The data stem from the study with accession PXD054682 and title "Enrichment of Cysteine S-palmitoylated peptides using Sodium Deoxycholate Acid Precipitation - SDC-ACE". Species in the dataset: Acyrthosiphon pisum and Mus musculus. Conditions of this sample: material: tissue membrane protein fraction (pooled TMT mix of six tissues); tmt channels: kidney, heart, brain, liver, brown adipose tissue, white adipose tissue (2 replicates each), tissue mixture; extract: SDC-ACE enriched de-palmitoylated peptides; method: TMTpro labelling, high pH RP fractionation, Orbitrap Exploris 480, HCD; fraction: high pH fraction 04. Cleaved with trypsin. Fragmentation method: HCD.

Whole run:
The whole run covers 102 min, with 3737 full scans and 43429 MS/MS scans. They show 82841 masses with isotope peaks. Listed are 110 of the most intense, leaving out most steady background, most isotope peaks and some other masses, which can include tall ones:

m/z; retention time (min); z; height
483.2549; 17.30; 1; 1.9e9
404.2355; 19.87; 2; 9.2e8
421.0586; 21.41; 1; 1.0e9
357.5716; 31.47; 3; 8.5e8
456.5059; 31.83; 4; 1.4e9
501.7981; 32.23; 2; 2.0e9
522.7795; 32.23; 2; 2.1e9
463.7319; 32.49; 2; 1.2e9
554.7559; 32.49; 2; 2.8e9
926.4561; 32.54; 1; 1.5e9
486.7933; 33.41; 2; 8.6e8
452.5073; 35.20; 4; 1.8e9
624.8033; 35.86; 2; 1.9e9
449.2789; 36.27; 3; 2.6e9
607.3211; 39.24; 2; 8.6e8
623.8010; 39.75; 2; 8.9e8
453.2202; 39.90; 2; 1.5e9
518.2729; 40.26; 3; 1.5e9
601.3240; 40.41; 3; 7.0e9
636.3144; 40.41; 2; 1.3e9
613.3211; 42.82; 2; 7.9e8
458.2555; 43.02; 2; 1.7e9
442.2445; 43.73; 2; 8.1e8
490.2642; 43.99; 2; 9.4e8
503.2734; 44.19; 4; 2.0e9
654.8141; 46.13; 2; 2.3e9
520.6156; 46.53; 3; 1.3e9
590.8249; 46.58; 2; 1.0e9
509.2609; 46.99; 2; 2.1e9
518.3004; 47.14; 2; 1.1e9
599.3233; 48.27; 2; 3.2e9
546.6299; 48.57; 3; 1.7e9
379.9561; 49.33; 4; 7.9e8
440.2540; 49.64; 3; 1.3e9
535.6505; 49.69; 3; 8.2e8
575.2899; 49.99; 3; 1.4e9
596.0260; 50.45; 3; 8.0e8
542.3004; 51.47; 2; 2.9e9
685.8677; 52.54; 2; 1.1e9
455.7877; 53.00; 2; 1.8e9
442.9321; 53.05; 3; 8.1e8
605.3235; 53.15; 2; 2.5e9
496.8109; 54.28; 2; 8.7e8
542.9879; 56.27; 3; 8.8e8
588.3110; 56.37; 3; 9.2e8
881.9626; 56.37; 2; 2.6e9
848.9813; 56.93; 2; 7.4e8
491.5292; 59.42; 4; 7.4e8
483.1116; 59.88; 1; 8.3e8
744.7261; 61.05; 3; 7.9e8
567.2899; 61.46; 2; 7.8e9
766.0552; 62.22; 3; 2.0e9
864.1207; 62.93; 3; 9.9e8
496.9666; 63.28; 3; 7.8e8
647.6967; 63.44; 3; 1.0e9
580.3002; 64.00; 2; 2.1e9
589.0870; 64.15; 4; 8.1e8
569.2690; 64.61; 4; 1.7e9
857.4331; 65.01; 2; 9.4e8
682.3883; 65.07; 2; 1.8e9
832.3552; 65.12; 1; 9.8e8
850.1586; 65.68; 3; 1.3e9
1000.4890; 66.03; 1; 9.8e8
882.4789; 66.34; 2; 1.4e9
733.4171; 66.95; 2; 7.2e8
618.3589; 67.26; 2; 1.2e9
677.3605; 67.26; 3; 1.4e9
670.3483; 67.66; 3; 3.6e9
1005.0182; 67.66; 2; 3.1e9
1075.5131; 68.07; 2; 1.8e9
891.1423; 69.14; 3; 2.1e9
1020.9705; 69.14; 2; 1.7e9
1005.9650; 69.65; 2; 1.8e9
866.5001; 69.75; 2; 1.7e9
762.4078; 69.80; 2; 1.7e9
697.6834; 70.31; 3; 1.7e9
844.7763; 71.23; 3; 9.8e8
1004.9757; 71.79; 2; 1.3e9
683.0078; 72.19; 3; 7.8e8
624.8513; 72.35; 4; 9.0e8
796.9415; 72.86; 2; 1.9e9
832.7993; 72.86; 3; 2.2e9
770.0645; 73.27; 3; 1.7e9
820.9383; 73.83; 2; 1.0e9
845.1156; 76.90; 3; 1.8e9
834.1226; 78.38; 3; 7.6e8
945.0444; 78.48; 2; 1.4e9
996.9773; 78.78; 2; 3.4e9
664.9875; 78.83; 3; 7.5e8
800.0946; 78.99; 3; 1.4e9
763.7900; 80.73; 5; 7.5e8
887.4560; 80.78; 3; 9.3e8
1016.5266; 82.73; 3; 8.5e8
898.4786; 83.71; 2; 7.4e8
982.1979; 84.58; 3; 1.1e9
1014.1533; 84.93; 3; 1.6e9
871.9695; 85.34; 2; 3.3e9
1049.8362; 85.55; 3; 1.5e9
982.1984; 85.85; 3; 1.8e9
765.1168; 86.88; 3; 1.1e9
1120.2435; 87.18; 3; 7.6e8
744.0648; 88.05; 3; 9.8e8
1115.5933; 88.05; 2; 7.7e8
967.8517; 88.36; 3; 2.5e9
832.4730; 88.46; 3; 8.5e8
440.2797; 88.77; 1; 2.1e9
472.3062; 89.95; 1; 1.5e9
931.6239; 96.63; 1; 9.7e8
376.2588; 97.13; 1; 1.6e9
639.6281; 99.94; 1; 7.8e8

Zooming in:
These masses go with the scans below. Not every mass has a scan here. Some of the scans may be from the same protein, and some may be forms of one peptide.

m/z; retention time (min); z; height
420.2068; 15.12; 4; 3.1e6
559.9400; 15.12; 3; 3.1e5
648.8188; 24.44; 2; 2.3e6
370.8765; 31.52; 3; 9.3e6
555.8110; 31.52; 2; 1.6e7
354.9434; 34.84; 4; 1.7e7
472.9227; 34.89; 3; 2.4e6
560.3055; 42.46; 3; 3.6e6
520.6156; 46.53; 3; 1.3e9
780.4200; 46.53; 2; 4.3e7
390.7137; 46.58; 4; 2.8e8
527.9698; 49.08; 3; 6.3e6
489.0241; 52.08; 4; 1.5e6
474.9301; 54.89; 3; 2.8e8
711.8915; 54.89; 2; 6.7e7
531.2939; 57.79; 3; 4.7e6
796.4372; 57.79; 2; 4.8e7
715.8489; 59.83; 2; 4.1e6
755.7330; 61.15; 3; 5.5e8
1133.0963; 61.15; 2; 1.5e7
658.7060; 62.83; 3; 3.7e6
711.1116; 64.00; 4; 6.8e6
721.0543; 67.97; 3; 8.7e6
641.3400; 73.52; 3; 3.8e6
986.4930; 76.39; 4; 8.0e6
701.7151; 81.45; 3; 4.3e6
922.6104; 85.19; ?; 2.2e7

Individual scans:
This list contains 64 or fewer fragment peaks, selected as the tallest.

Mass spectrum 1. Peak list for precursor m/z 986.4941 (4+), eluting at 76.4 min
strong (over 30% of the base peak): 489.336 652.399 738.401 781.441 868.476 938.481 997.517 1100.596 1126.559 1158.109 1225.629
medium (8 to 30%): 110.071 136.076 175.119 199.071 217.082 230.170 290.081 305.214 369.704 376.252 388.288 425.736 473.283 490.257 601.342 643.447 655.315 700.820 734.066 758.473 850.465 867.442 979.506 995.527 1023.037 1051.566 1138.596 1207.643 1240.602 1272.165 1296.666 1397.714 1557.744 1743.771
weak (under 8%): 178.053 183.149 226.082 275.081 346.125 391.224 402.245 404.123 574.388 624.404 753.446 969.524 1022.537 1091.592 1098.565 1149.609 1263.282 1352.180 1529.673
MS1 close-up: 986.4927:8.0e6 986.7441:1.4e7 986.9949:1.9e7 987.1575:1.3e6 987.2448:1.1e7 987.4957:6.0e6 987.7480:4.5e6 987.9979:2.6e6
Peak labels: 110.071: H immonium | 136.076: Y immonium | 175.119: y1 | 199.071: int ES-H2O | 217.082: int ES | 275.081: int NC(cam) | 290.081: int C(cam)E | 305.214: cleaved tag | 346.125: int ESE | 369.704: y6++ | 376.252: b1 | 402.245: y3 | 404.123: int ENC(cam) | 473.283: y4 | 489.336: b2 | 601.342: y5 | 624.404: a3 | 643.447: int PIK(tmtpro) | 652.399: b3 | 734.066: y17+++ | 738.401: y6 | 753.446: a4 | 758.473: int DPIK(tmtpro) | 781.441: b4 | 850.465: b5-H2O | 867.442: y7 | 868.476: b5 | 938.481: y8 | 969.524: a6 | 979.506: b6-H2O | 995.527: y15++ | 997.517: b6 | 1051.566: y9 | 1091.592: y17-H2O++ | 1098.565: a7 | 1100.596: y17++ | 1126.559: b7 | 1138.596: y10 | 1158.109: y18++ | 1207.643: y19++ | 1225.629: y11 | 1240.602: b8 | 1272.165: y20++ | 1296.666: y12 | 1352.180: y21++ | 1397.714: y13 | 1529.673: b10 | 1557.744: y14 | 1743.771: b12
Best match: (tmtpro)-ALYESEENC(cam)EVDPIK(tmtpro)C(cam)TASSLAEHQANLR - 0.99
From: Ras/Rap GTPase-activating protein SynGAP (Syngap1, F6SEU4)

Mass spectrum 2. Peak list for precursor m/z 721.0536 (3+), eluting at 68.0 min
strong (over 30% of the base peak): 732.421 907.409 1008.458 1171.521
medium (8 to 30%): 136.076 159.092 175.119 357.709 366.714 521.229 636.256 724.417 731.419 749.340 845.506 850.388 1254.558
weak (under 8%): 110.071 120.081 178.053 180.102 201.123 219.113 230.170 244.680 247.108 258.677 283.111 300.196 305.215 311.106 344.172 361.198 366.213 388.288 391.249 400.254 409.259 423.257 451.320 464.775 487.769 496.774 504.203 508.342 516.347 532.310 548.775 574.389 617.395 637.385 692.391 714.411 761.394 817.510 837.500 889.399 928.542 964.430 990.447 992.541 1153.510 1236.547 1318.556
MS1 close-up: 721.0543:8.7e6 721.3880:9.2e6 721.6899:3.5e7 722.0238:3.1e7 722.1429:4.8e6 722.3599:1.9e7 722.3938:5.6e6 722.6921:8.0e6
Peak labels: 159.092: W immonium | 258.677: b2-H2O++ | 305.215: cleaved tag | 451.320: y1 | 508.342: y2 | 516.347: b2-H2O | 637.385: y3 | 724.417: y4 | 837.500: y5
Best match: TK(tmtpro)C(cam)DEWSIISEGK(tmtpro) - 0.85
From: Serotransferrin (Tf, Q921I1)

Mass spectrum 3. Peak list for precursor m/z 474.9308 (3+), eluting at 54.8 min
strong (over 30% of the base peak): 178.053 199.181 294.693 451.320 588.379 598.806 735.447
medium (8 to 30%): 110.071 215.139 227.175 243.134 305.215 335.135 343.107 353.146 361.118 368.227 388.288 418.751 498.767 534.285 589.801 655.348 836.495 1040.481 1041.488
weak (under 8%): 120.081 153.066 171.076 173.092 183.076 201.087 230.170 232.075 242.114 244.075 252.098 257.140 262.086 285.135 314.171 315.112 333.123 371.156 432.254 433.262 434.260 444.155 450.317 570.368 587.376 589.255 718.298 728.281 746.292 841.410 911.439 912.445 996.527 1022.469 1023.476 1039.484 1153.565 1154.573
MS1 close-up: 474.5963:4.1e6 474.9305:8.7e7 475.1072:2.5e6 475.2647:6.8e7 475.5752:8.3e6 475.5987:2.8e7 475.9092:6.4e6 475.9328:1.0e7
Peak labels: 110.071: H immonium | 120.081: F immonium | 173.092: int EA-CO | 183.076: int EA-H2O | 199.181: a2 | 201.087: int EA | 215.139: int LE-CO | 227.175: b2 | 232.075: int AC(cam) | 243.134: int LE | 244.075: int C(cam)T-H2O | 257.140: int FH-CO | 262.086: int C(cam)T | 285.135: int FH | 294.693: y2++ | 305.215: cleaved tag | 314.171: int LEA | 315.112: int AC(cam)T-H2O | 333.123: int AC(cam)T | 343.107: int EAC(cam)-H2O | 361.118: int EAC(cam) | 368.227: y3++ | 418.751: y4++ | 451.320: y1 | 498.767: y5++ | 534.285: y6++ | 570.368: y2-H2O | 588.379: y2 | 589.801: y7-H2O++ | 598.806: y7++ | 655.348: y8++ | 735.447: y3 | 836.495: y4 | 996.527: y5
Best match: LLEAC(cam)TFHK(tmtpro) - 0.99
From: Serotransferrin (Tf, Q921I1)

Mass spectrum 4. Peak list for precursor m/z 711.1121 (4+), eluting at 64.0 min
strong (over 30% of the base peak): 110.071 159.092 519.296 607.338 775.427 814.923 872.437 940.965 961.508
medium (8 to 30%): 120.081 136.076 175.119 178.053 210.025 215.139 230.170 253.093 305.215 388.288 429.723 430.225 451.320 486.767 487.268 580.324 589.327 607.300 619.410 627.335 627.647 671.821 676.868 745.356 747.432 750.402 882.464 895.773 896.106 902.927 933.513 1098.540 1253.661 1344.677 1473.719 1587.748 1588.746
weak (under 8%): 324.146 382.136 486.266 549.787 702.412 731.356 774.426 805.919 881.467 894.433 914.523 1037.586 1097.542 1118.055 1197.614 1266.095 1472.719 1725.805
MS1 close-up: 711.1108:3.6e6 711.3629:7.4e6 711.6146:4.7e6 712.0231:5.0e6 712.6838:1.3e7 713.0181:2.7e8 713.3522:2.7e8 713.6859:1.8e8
Peak labels: 110.071: H immonium | 120.081: F immonium | 159.092: W immonium | 253.093: int HD | 305.215: cleaved tag | 324.146: int WH | 382.136: int HDE | 451.320: y1 | 519.296: y6++ | 549.787: b7++ | 589.327: b3-H2O | 607.300: b8++ | 607.338: b3 | 627.335: y8++ | 627.647: y13+++ | 671.821: b9++ | 676.868: y9++ | 745.356: b10++ | 747.432: a5 | 750.402: y10++ | 775.427: b5 | 805.919: y11-H2O++ | 814.923: y11++ | 872.437: y12++ | 902.927: b13++ | 933.513: a6 | 940.965: y13++ | 961.508: b6 | 1037.586: y6 | 1118.055: y16++ | 1253.661: y8
Best match: (tmtpro)-TNSPAWHDEFVTDVC(cam)NGRK(tmtpro) - 0.99
From: Protein kinase C epsilon type (Prkce, P16054)

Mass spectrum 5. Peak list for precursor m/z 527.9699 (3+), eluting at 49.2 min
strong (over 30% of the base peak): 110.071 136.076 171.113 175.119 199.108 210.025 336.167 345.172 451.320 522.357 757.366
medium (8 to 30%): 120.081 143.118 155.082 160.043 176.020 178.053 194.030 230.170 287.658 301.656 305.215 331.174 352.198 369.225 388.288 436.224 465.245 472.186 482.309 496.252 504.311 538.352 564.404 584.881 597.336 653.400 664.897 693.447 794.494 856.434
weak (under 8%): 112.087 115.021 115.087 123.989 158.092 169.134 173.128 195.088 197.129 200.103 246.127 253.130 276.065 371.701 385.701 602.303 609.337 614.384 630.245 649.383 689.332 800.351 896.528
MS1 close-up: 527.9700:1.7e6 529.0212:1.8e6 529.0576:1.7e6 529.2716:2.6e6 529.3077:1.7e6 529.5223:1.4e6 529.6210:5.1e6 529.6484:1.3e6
Peak labels: 110.071: H immonium | 301.656: b2++ | 305.215: cleaved tag | 336.167: b3-H2O++ | 345.172: b3++ | 385.701: b4-H2O++ | 436.224: b5-H2O++ | 451.320: y1 | 465.245: b1 | 564.404: y2 | 602.303: b2 | 689.332: b3 | 693.447: y3 | 794.494: y4
Best match: (tmtpro)-C(cam)HSVTELK(tmtpro) - 0.99
From: Dihydropyrimidine dehydrogenase [NADP(+)] (Dpyd, Q8CHR6)

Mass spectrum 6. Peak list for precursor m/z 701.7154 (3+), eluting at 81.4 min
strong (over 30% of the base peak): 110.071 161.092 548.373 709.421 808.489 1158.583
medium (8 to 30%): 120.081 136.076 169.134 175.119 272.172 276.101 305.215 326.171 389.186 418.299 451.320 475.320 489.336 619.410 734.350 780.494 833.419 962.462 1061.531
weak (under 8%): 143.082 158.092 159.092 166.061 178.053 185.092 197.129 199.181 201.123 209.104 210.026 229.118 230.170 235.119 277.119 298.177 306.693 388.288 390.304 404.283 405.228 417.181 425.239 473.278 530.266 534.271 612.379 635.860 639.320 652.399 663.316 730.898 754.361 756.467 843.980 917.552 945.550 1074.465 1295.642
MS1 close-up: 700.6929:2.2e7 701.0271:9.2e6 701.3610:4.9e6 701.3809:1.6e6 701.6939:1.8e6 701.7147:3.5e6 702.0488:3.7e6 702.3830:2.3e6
Peak labels: 110.071: H immonium | 136.076: Y immonium | 158.092: y1-NH3 | 169.134: int PV-CO | 175.119: y1 | 197.129: int PV | 201.123: int VE-CO | 229.118: int VE | 235.119: int HP | 305.215: cleaved tag | 326.171: int PVE | 390.304: a1 | 405.228: y3 | 418.299: b1 | 425.239: int PVEV | 473.278: b6++ | 489.336: b2 | 534.271: y4 | 635.860: b9++ | 639.320: y11-H2O++ | 652.399: b3 | 663.316: y5 | 709.421: b4 | 734.350: y6 | 780.494: a5 | 808.489: b5 | 833.419: y7 | 917.552: a6 | 945.550: b6 | 962.462: y8 | 1061.531: y9 | 1158.583: y10 | 1295.642: y11
Best match: (tmtpro)-LAYGVHPVEVAEEVMR - 0.99
From: Dehydrogenase/reductase SDR family member 7C (Dhrs7c, Q8CHS7)

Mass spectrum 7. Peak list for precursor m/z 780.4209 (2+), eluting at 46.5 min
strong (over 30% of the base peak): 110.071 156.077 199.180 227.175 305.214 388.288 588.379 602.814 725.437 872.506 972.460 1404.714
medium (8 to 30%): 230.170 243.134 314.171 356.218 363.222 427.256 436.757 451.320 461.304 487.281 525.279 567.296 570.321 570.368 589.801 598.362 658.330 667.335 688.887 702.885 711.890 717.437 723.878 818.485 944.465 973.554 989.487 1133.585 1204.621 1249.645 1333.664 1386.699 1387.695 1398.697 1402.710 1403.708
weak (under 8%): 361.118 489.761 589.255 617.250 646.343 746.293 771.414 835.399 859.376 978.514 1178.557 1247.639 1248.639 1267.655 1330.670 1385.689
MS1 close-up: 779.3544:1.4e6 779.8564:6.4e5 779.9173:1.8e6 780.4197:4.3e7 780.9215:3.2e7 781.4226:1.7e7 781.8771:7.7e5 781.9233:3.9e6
Compared with scan 3, this peptide measures about 137.06 Da heavier. The peaks in common include scan 3's b2. Shifted by that mass, divided by the ion's charge: that scan's y1 to 588.379 (y2 here), y2 to 725.437 (y3 here), y3 to 872.506 (y4 here), y4 to 973.554 (y5 here), y4++ to 487.281 (y5++ here).
Peak labels: 110.071: H immonium | 156.077: y1 | 199.180: a2 | 227.175: b2 | 243.134: int LE | 305.214: cleaved tag | 314.171: int LEA | 356.218: b3 | 361.118: int EAC(cam) | 427.256: b4 | 487.281: y5++ | 567.296: y6++ | 570.368: y2-H2O | 588.379: y2 | 602.814: y7++ | 658.330: y8-H2O++ | 667.335: y8++ | 702.885: b9++ | 717.437: int FHK(tmtpro) | 723.878: y9++ | 725.437: y3 | 771.414: parent-H2O++ | 818.485: int TFHK(tmtpro) | 835.399: b7 | 872.506: y4 | 944.465: a8 | 972.460: b8 | 973.554: y5 | 1133.585: y6 | 1204.621: y7 | 1333.664: y8
Best match: LLEAC(cam)TFHK(tmtpro)H - 0.99
From: Serotransferrin (Tf, Q921I1)

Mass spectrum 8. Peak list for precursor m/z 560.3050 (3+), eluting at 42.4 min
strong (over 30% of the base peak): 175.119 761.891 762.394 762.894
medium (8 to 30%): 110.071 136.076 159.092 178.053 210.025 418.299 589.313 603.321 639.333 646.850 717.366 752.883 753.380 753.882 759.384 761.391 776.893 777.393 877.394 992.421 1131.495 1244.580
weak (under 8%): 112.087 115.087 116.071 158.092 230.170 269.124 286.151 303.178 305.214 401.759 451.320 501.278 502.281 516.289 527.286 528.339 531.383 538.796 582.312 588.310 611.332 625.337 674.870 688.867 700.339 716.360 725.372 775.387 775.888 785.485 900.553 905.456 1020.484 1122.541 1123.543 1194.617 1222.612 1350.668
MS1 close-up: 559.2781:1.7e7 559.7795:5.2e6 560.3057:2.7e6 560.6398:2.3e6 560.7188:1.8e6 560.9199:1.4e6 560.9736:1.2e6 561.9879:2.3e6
Peak labels: 112.087: R-NH3 immonium | 158.092: y1-NH3 | 175.119: y1 | 286.151: y2-NH3 | 303.178: y2 | 305.214: cleaved tag | 401.759: b4++ | 418.299: b1 | 516.289: y4 | 531.383: b2 | 538.796: b6++ | 582.312: b7++ | 603.321: y5 | 639.333: b8++ | 688.867: b9++ | 700.339: y6-NH3 | 717.366: y6 | 785.485: b4-NH3 | 877.394: y7 | 992.421: y8 | 1131.495: y9-NH3 | 1244.580: y10-NH3
Best match: (tmtpro)-LIRDC(cam)NSNVQR - 0.99
From: Rho guanine nucleotide exchange factor 5 (Arhgef5, E9Q7D5)

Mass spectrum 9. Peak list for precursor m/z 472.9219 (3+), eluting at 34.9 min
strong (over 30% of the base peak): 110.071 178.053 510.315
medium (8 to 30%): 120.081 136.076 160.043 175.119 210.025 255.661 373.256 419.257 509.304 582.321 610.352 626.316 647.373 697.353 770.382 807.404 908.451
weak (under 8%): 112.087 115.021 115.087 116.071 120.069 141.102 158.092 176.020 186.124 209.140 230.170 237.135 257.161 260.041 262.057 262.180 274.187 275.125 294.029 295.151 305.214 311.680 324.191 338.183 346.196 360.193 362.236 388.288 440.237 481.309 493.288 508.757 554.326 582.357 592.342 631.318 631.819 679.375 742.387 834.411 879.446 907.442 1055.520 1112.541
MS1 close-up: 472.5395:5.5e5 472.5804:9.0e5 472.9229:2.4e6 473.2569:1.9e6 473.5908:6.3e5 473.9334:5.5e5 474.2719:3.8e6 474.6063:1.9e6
Peak labels: 110.071: H immonium | 112.087: R-NH3 immonium | 120.081: F immonium | 158.092: y1-NH3 | 175.119: y1 | 209.140: int HV-CO | 237.135: int HV | 255.661: y4++ | 257.161: y2-NH3 | 274.187: y2 | 275.125: int HH | 305.214: cleaved tag | 324.191: y5++ | 362.236: b1 | 373.256: y3 | 481.309: a2 | 493.288: y4-NH3 | 509.304: b2 | 510.315: y4 | 582.357: a3 | 592.342: b3-H2O | 610.352: b3 | 647.373: y5 | 742.387: a4 | 770.382: b4 | 807.404: y6 | 879.446: a5 | 907.442: b5 | 908.451: y7 | 1055.520: y8
Best match: (tmtpro)-GFTC(cam)HHVVR - 0.99
From: Insulin receptor (Insr, P15208)

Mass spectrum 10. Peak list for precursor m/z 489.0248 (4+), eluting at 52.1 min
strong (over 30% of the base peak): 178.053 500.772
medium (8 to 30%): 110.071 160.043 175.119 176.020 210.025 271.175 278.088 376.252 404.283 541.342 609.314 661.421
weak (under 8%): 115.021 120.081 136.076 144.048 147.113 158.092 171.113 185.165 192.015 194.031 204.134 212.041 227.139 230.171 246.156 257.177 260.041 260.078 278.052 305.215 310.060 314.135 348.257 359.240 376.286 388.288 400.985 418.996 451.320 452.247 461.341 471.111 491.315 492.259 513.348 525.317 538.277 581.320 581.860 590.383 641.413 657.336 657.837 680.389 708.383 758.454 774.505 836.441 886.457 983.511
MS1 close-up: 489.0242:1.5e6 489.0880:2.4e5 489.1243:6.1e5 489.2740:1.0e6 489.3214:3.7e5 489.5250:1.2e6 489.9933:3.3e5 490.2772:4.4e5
Peak labels: 110.071: H immonium | 158.092: y1-NH3 | 175.119: y1 | 271.175: b2++ | 305.215: cleaved tag | 314.135: int PTD | 376.286: a1 | 404.283: b1 | 452.247: y7++ | 492.259: y8-NH3++ | 500.772: y8++ | 513.348: a2 | 541.342: b2 | 657.336: y11++ | 657.837: y11++ isotope | 886.457: y7-NH3 | 983.511: y8-NH3
Best match: (tmtpro)-VHVPTDPPRTIC(cam)TR - 0.75
From: F-box/WD repeat-containing protein 9 (Fbxw9, F8VPX2), if the peptide is right

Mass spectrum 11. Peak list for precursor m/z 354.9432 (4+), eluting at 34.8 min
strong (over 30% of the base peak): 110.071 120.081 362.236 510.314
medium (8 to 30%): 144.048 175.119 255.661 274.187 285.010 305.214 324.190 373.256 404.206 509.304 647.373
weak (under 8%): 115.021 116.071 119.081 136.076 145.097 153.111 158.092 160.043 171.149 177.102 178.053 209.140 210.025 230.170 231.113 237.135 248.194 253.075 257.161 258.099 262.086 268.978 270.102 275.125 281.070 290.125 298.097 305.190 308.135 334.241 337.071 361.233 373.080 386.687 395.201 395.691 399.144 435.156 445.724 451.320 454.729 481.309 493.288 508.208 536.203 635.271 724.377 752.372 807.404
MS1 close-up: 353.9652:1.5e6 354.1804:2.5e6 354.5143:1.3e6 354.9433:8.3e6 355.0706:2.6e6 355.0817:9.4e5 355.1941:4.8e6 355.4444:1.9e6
Same neutral mass as scan 9, in a different charge state and at about the same time. Shared peaks include scan 9's y1, y2, y3, y4, y4++, y5, y5++ and y6.
Peak labels: 110.071: H immonium | 120.081: F immonium | 158.092: y1-NH3 | 175.119: y1 | 209.140: int HV-CO | 237.135: int HV | 255.661: y4++ | 257.161: y2-NH3 | 262.086: int TC(cam) | 270.102: int C(cam)H-CO | 274.187: y2 | 275.125: int HH | 298.097: int C(cam)H | 305.214: cleaved tag | 324.190: y5++ | 334.241: a1 | 362.236: b1 | 373.256: y3 | 395.691: y6-NH3++ | 399.144: int TC(cam)H | 404.206: y6++ | 435.156: int C(cam)HH | 445.724: y7-H2O++ | 454.729: y7++ | 481.309: a2 | 493.288: y4-NH3 | 509.304: b2 | 510.314: y4 | 536.203: int TC(cam)HH | 647.373: y5 | 752.372: b4-H2O | 807.404: y6
Best match: (tmtpro)-GFTC(cam)HHVVR - 0.99
From: Insulin receptor (Insr, P15208)

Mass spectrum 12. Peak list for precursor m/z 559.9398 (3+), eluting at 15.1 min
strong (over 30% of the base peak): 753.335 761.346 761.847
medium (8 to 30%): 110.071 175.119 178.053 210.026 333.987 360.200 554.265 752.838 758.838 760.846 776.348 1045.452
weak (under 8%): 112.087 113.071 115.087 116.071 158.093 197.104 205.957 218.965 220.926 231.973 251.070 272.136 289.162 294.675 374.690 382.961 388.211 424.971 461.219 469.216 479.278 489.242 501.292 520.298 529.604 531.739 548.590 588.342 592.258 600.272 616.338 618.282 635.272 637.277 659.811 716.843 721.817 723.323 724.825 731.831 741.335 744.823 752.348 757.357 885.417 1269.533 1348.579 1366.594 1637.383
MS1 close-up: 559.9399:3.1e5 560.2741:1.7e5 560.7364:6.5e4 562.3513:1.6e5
Peak labels: 110.071: H immonium | 112.087: R-NH3 immonium | 158.093: y1-NH3 | 175.119: y1 | 272.136: y3-NH3 | 289.162: y3 | 360.200: y4 | 479.278: b2 | 489.242: y5 | 531.739: y9++ | 554.265: parent-NH3+++ | 588.342: a3 | 600.272: y10++ | 616.338: b3 | 618.282: y6 | 635.272: y11-NH3++ | 659.811: b8++ | 752.348: b11++ | 757.357: y7-NH3 | 885.417: y8-NH3 | 1045.452: y9-NH3 | 1269.533: y11-NH3
Best match: (tmtpro)-SSHC(cam)QREEAGGR - 0.99
From: Insulin receptor (Insr, P15208)

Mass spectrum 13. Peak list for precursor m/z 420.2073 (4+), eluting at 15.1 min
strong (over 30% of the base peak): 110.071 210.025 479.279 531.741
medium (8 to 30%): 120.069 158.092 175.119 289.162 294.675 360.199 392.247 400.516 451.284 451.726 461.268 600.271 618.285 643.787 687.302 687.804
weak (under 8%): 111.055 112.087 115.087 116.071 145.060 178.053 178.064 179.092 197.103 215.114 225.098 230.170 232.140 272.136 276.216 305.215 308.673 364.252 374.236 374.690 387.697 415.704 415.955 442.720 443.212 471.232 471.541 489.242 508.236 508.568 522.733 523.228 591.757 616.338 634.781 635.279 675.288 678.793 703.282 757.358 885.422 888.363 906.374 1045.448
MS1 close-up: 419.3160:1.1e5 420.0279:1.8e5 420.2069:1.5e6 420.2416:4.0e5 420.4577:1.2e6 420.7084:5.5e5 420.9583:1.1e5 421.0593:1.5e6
Same neutral mass as scan 12, in a different charge state and at about the same time. The peaks in common include that scan's b3, y1, y3, y4, y5, y6, y9++ and y10++.
Peak labels: 110.071: H immonium | 112.087: R-NH3 immonium | 158.092: y1-NH3 | 175.119: y1 | 197.103: int SH-CO | 215.114: y2-NH3 | 225.098: int SH | 232.140: y2 | 272.136: y3-NH3 | 289.162: y3 | 305.215: cleaved tag | 308.673: b3++ | 360.199: y4 | 364.252: a1 | 387.697: y7++ | 392.247: b1 | 400.516: y10+++ | 415.704: parent-H2O++++ | 415.955: parent-NH3++++ | 442.720: y8-H2O++ | 443.212: y8-NH3++ | 451.284: a2 | 451.726: y8++ | 461.268: b2-H2O | 471.232: y5-H2O | 479.279: b2 | 489.242: y5 | 522.733: y9-H2O++ | 523.228: y9-NH3++ | 531.741: y9++ | 591.757: y10-NH3++ | 600.271: y10++ | 616.338: b3 | 618.285: y6 | 634.781: y11-H2O++ | 635.279: y11-NH3++ | 643.787: y11++ | 757.358: y7-NH3 | 885.422: y8-NH3 | 1045.448: y9-NH3
Best match: (tmtpro)-SSHC(cam)QREEAGGR - 0.99
From: Insulin receptor (Insr, P15208)

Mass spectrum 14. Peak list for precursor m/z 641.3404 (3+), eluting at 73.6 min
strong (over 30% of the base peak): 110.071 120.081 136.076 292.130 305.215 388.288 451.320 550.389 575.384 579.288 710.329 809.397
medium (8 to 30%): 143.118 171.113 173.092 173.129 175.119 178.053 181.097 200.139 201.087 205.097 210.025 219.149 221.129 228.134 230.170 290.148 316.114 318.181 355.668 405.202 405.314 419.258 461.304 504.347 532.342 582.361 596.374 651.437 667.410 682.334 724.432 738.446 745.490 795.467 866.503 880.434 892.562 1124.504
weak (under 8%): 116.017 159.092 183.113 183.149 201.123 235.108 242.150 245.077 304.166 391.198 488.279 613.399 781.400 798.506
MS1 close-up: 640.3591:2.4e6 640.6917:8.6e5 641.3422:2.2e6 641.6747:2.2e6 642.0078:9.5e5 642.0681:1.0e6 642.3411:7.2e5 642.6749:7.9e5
Peak labels: 120.081: F immonium | 305.215: cleaved tag | 316.114: int AED | 419.258: b1 | 451.320: y1 | 550.389: y2 | 579.288: b2 | 651.437: y3 | 682.334: a3 | 710.329: b3 | 781.400: a4 | 798.506: y4 | 809.397: b4 | 880.434: b5 | 1124.504: b7
Best match: (tmtpro)-NC(cam)MVAEDFTVK(tmtpro) - 0.99
From: Insulin-like growth factor 1 receptor (Igf1r, Q60751)

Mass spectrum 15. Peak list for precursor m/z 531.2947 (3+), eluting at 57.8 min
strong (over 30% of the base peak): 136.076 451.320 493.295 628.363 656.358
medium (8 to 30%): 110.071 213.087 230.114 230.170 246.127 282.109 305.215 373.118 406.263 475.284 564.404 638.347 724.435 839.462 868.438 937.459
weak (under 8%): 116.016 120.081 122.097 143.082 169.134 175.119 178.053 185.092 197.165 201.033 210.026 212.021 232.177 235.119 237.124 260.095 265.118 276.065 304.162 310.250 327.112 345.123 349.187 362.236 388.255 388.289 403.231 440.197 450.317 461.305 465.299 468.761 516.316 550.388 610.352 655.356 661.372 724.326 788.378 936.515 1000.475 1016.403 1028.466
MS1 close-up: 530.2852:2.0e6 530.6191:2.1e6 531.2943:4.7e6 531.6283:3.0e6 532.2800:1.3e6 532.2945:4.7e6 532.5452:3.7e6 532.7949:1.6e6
Peak labels: 136.076: Y immonium | 185.092: int PD-CO | 213.087: int PD | 276.065: int DC(cam) | 305.215: cleaved tag | 373.118: int PDC(cam) | 406.263: b1 | 451.320: y1 | 465.299: a2 | 468.761: y5++ | 475.284: b2-H2O | 493.295: b2 | 564.404: y2 | 628.363: a3 | 638.347: b3-H2O | 656.358: b3 | 724.435: y3 | 839.462: y4 | 868.438: b5 | 936.515: y5 | 1000.475: a6 | 1028.466: b6
Best match: (tmtpro)-TSYPDC(cam)IK(tmtpro) - 0.99
From: Serotransferrin (Tf, Q921I1)

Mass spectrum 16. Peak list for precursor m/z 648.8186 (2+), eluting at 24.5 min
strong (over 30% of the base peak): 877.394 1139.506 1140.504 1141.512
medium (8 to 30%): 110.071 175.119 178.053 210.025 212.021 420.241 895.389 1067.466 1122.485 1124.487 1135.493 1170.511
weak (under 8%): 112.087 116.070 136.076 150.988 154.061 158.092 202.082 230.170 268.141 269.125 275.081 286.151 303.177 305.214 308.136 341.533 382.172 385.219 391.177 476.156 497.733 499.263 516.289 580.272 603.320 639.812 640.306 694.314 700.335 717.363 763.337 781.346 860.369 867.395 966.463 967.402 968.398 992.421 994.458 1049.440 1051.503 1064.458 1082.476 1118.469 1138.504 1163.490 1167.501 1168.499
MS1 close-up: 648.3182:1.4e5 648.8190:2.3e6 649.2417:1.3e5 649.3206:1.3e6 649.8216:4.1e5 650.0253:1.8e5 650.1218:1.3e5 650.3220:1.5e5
Relative to scan 8, the neutral mass is about 382.27 Da lighter. Shared peaks include that scan's y1, y2, y4, y5, y6 and y7.
Peak labels: 112.087: R-NH3 immonium | 158.092: y1-NH3 | 175.119: y1 | 286.151: y2-NH3 | 303.177: y2 | 305.214: cleaved tag | 385.219: y3-NH3 | 420.241: b1 | 476.156: int C(cam)NSN | 499.263: y4-NH3 | 516.289: y4 | 580.272: b2 | 603.320: y5 | 639.812: parent-H2O++ | 640.306: parent-NH3++ | 694.314: b3 | 700.335: y6-NH3 | 717.363: y6 | 763.337: b4-H2O | 781.346: b4 | 860.369: y7-NH3 | 867.395: a5 | 877.394: y7 | 895.389: b5 | 966.463: a6 | 994.458: b6
Best match: (tmtpro)-DC(cam)NSNVQR - 0.99
From: Rho guanine nucleotide exchange factor 5 (Arhgef5, E9Q7D5)

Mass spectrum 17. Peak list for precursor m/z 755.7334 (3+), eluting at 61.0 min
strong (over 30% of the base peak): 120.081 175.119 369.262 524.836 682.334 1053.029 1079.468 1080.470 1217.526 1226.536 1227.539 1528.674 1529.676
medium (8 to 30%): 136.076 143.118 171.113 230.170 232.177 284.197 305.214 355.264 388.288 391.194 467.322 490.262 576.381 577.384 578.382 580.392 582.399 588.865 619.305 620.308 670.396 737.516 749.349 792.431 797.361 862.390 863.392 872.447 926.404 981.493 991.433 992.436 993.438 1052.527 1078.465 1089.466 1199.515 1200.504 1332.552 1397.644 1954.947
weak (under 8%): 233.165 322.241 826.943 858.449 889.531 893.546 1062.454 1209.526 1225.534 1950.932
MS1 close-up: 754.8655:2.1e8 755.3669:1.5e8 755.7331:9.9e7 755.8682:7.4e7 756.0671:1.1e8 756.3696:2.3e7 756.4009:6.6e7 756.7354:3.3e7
Peak labels: 136.076: Y immonium | 175.119: y1 | 305.214: cleaved tag | 369.262: b1++ | 467.322: b3++ | 524.836: b4++ | 588.865: b5++ | 670.396: b6++ | 682.334: y5 | 737.516: b1 | 792.431: b8++ | 797.361: y6 | 872.447: b9++ | 926.404: y7 | 1089.466: y8 | 1199.515: y9-H2O | 1200.504: y9-NH3 | 1217.526: y9 | 1332.552: y10 | 1528.674: y12 | 1529.676: y12 isotope
Best match: (tmtpro)-K(tmtpro)PVDQYEDC(cam)YLAR - 0.99
From: Serotransferrin (Tf, Q921I1)

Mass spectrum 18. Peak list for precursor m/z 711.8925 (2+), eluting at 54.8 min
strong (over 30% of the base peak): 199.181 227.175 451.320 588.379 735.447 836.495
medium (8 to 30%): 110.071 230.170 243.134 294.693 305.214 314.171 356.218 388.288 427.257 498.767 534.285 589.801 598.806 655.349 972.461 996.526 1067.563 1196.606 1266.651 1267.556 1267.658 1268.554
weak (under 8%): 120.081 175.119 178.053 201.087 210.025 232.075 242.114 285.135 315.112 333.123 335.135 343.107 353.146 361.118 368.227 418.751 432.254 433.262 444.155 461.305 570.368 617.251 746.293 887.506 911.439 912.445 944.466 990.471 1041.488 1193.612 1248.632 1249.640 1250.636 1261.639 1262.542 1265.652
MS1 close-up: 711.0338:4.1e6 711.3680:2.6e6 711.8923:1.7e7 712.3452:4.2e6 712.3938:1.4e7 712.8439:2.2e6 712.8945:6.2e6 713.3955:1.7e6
The same neutral mass as scan 3, in a different charge state and at about the same time. Shared peaks include that scan's y3, y4, y4++, y5, y5++, y6++, y7++ and y8++.
Peak labels: 110.071: H immonium | 120.081: F immonium | 199.181: a2 | 201.087: int EA | 227.175: b2 | 232.075: int AC(cam) | 243.134: int LE | 285.135: int FH | 305.214: cleaved tag | 314.171: int LEA | 315.112: int AC(cam)T-H2O | 333.123: int AC(cam)T | 343.107: int EAC(cam)-H2O | 356.218: b3 | 361.118: int EAC(cam) | 418.751: y4++ | 427.257: b4 | 451.320: y1 | 498.767: y5++ | 534.285: y6++ | 570.368: y2-H2O | 588.379: y2 | 589.801: y7-H2O++ | 598.806: y7++ | 655.349: y8++ | 735.447: y3 | 836.495: y4 | 944.466: a8 | 972.461: b8 | 996.526: y5 | 1067.563: y6 | 1196.606: y7
Best match: LLEAC(cam)TFHK(tmtpro) - 0.99
From: Serotransferrin (Tf, Q921I1)

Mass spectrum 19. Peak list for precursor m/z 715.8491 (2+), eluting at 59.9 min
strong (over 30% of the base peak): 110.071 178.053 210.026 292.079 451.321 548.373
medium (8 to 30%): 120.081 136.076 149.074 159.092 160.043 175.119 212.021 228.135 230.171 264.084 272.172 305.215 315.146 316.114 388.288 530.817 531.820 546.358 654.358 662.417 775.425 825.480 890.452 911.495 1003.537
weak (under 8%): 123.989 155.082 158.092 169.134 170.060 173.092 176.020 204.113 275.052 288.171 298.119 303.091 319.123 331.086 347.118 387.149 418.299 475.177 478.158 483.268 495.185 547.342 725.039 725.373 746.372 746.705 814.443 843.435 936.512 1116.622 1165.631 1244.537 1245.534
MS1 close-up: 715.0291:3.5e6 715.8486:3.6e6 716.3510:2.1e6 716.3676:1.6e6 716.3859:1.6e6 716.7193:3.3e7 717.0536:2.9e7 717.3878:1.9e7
Peak labels: 136.076: Y immonium | 159.092: W immonium | 264.084: a2 | 292.079: b2 | 305.215: cleaved tag | 451.321: y1 | 475.177: int C(cam)WQ | 478.158: b3 | 548.373: y2 | 662.417: y3 | 825.480: y4 | 936.512: y5-NH3
Best match: MC(cam)WQYNPK(tmtpro) - 0.99
From: Insulin-like growth factor 1 receptor (Igf1r, Q60751)

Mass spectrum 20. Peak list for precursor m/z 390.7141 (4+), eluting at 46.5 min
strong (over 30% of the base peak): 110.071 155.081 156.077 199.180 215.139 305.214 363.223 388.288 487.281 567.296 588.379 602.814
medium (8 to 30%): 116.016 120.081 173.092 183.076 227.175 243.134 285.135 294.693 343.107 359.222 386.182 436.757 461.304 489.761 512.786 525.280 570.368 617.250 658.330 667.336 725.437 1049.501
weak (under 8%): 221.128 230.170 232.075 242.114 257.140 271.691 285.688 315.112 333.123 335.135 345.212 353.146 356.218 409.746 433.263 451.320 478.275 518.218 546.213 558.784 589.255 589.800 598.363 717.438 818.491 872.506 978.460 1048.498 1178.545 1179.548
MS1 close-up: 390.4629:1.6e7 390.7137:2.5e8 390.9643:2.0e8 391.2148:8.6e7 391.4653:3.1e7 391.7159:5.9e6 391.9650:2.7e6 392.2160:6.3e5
Same neutral mass as scan 7, in a different charge state and at about the same time. The peaks in common include scan 7's y1, y2, y3, y4, y5++, y6++, y7++ and y8++.
Peak labels: 110.071: H immonium | 120.081: F immonium | 156.077: y1 | 199.180: a2 | 215.139: int LE-CO | 227.175: b2 | 232.075: int AC(cam) | 243.134: int LE | 257.140: int FH-CO | 285.135: int FH | 294.693: y2++ | 305.214: cleaved tag | 315.112: int AC(cam)T-H2O | 333.123: int AC(cam)T | 356.218: b3 | 363.223: y3++ | 386.182: int TFH | 436.757: y4++ | 478.275: y5-H2O++ | 487.281: y5++ | 546.213: int C(cam)TFH | 558.784: y6-NH3++ | 567.296: y6++ | 570.368: y2-H2O | 588.379: y2 | 602.814: y7++ | 658.330: y8-H2O++ | 667.336: y8++ | 717.438: int FHK(tmtpro) | 725.437: y3 | 872.506: y4
Best match: LLEAC(cam)TFHK(tmtpro)H - 0.99
From: Serotransferrin (Tf, Q921I1)

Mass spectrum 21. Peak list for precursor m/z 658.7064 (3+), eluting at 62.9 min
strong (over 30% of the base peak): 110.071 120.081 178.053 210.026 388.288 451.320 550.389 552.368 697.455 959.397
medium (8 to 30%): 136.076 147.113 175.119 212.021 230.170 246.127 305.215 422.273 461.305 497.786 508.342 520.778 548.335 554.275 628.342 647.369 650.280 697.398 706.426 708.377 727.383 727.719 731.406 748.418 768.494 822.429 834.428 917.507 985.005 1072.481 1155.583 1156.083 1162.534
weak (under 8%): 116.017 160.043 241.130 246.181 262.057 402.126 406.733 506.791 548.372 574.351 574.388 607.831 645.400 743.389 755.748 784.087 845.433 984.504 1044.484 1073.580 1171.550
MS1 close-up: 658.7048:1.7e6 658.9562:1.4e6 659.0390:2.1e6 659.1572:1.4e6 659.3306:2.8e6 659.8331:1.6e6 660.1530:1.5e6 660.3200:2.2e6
Peak labels: 120.081: F immonium | 246.127: a2 | 305.215: cleaved tag | 451.320: y1 | 550.389: y2 | 554.275: b8++ | 697.455: y3 | 706.426: b3 | 768.494: y4
Best match: C(cam)LK(tmtpro)DGGGDVAFVK(tmtpro) - 0.99
From: Serotransferrin (Tf, Q921I1)

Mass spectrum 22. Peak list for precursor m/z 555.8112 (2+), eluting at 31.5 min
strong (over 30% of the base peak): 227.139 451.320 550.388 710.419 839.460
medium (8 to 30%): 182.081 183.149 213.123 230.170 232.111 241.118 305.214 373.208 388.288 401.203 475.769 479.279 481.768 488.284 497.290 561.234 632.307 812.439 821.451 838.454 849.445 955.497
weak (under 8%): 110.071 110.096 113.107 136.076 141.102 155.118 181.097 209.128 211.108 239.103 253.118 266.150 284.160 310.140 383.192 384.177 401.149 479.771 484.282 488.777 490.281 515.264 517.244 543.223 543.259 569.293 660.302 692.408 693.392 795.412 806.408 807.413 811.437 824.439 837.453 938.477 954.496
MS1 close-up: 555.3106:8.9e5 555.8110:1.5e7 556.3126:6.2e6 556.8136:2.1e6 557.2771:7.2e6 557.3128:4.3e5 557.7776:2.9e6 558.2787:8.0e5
Peak labels: 305.214: cleaved tag | 373.208: a4 | 383.192: b4-H2O | 401.203: b4 | 451.320: y1 | 543.223: b5-H2O | 550.388: y2 | 561.234: b5 | 632.307: a6 | 660.302: b6 | 692.408: y3-H2O | 693.392: y3-NH3 | 710.419: y3 | 821.451: y4-H2O | 839.460: y4
Best match: ATVEC(cam)VK(tmtpro) - 0.90
From: Cold shock domain-containing protein E1 (Csde1, Q91W50)

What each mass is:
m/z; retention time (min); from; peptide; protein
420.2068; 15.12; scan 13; (tmtpro)-SSHC(cam)QREEAGGR; Insr
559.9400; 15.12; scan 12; (tmtpro)-SSHC(cam)QREEAGGR; Insr
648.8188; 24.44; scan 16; (tmtpro)-DC(cam)NSNVQR; Arhgef5
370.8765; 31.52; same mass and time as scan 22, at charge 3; ATVEC(cam)VK(tmtpro); Csde1
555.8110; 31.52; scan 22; ATVEC(cam)VK(tmtpro); Csde1
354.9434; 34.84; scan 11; (tmtpro)-GFTC(cam)HHVVR; Insr
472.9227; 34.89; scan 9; (tmtpro)-GFTC(cam)HHVVR; Insr
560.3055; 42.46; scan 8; (tmtpro)-LIRDC(cam)NSNVQR; Arhgef5
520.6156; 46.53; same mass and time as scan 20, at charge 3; LLEAC(cam)TFHK(tmtpro)H; Tf
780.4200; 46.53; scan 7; LLEAC(cam)TFHK(tmtpro)H; Tf
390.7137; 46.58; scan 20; LLEAC(cam)TFHK(tmtpro)H; Tf
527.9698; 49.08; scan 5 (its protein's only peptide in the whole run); (tmtpro)-C(cam)HSVTELK(tmtpro); Dpyd (rests on one peptide)
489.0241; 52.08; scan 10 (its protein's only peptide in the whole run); (tmtpro)-VHVPTDPPRTIC(cam)TR (uncertain); Fbxw9, if the peptide is right (rests on one peptide)
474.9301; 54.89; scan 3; LLEAC(cam)TFHK(tmtpro); Tf
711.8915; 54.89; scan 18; LLEAC(cam)TFHK(tmtpro); Tf
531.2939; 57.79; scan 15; (tmtpro)-TSYPDC(cam)IK(tmtpro); Tf
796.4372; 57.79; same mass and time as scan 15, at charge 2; (tmtpro)-TSYPDC(cam)IK(tmtpro); Tf
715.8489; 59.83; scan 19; MC(cam)WQYNPK(tmtpro); Igf1r
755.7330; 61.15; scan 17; (tmtpro)-K(tmtpro)PVDQYEDC(cam)YLAR; Tf
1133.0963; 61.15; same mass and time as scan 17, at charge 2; (tmtpro)-K(tmtpro)PVDQYEDC(cam)YLAR; Tf
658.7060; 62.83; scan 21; C(cam)LK(tmtpro)DGGGDVAFVK(tmtpro); Tf
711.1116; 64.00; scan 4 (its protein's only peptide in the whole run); (tmtpro)-TNSPAWHDEFVTDVC(cam)NGRK(tmtpro); Prkce (rests on one peptide)
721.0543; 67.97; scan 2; TK(tmtpro)C(cam)DEWSIISEGK(tmtpro); Tf
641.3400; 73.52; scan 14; (tmtpro)-NC(cam)MVAEDFTVK(tmtpro); Igf1r
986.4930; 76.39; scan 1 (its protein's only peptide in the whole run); (tmtpro)-ALYESEENC(cam)EVDPIK(tmtpro)C(cam)TASSLAEHQANLR; Syngap1 (rests on one peptide)
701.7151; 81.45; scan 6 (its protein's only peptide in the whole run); (tmtpro)-LAYGVHPVEVAEEVMR; Dhrs7c (rests on one peptide)
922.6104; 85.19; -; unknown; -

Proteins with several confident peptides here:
- Scans 2, 3, 7, 15, 17, 18, 20 and 21: 6 peptides of Serotransferrin (Tf, Q921I1). These scans cover residues 62-69, 213-225, 252-264, 371-383 and 688-697 of its 697 residues.
- Scans 8 and 16: 2 peptides of Rho guanine nucleotide exchange factor 5 (Arhgef5, E9Q7D5). These scans cover residues 1335-1345 of its 1581 residues.
- Scans 9, 11, 12 and 13: 2 peptides of Insulin receptor (Insr, P15208). These scans cover residues 1070-1078 and 1322-1333 of its 1372 residues.
- Scans 14 and 19: 2 peptides of Insulin-like growth factor 1 receptor (Igf1r, Q60751). These scans cover residues 1142-1152 and 1249-1256 of its 1373 residues.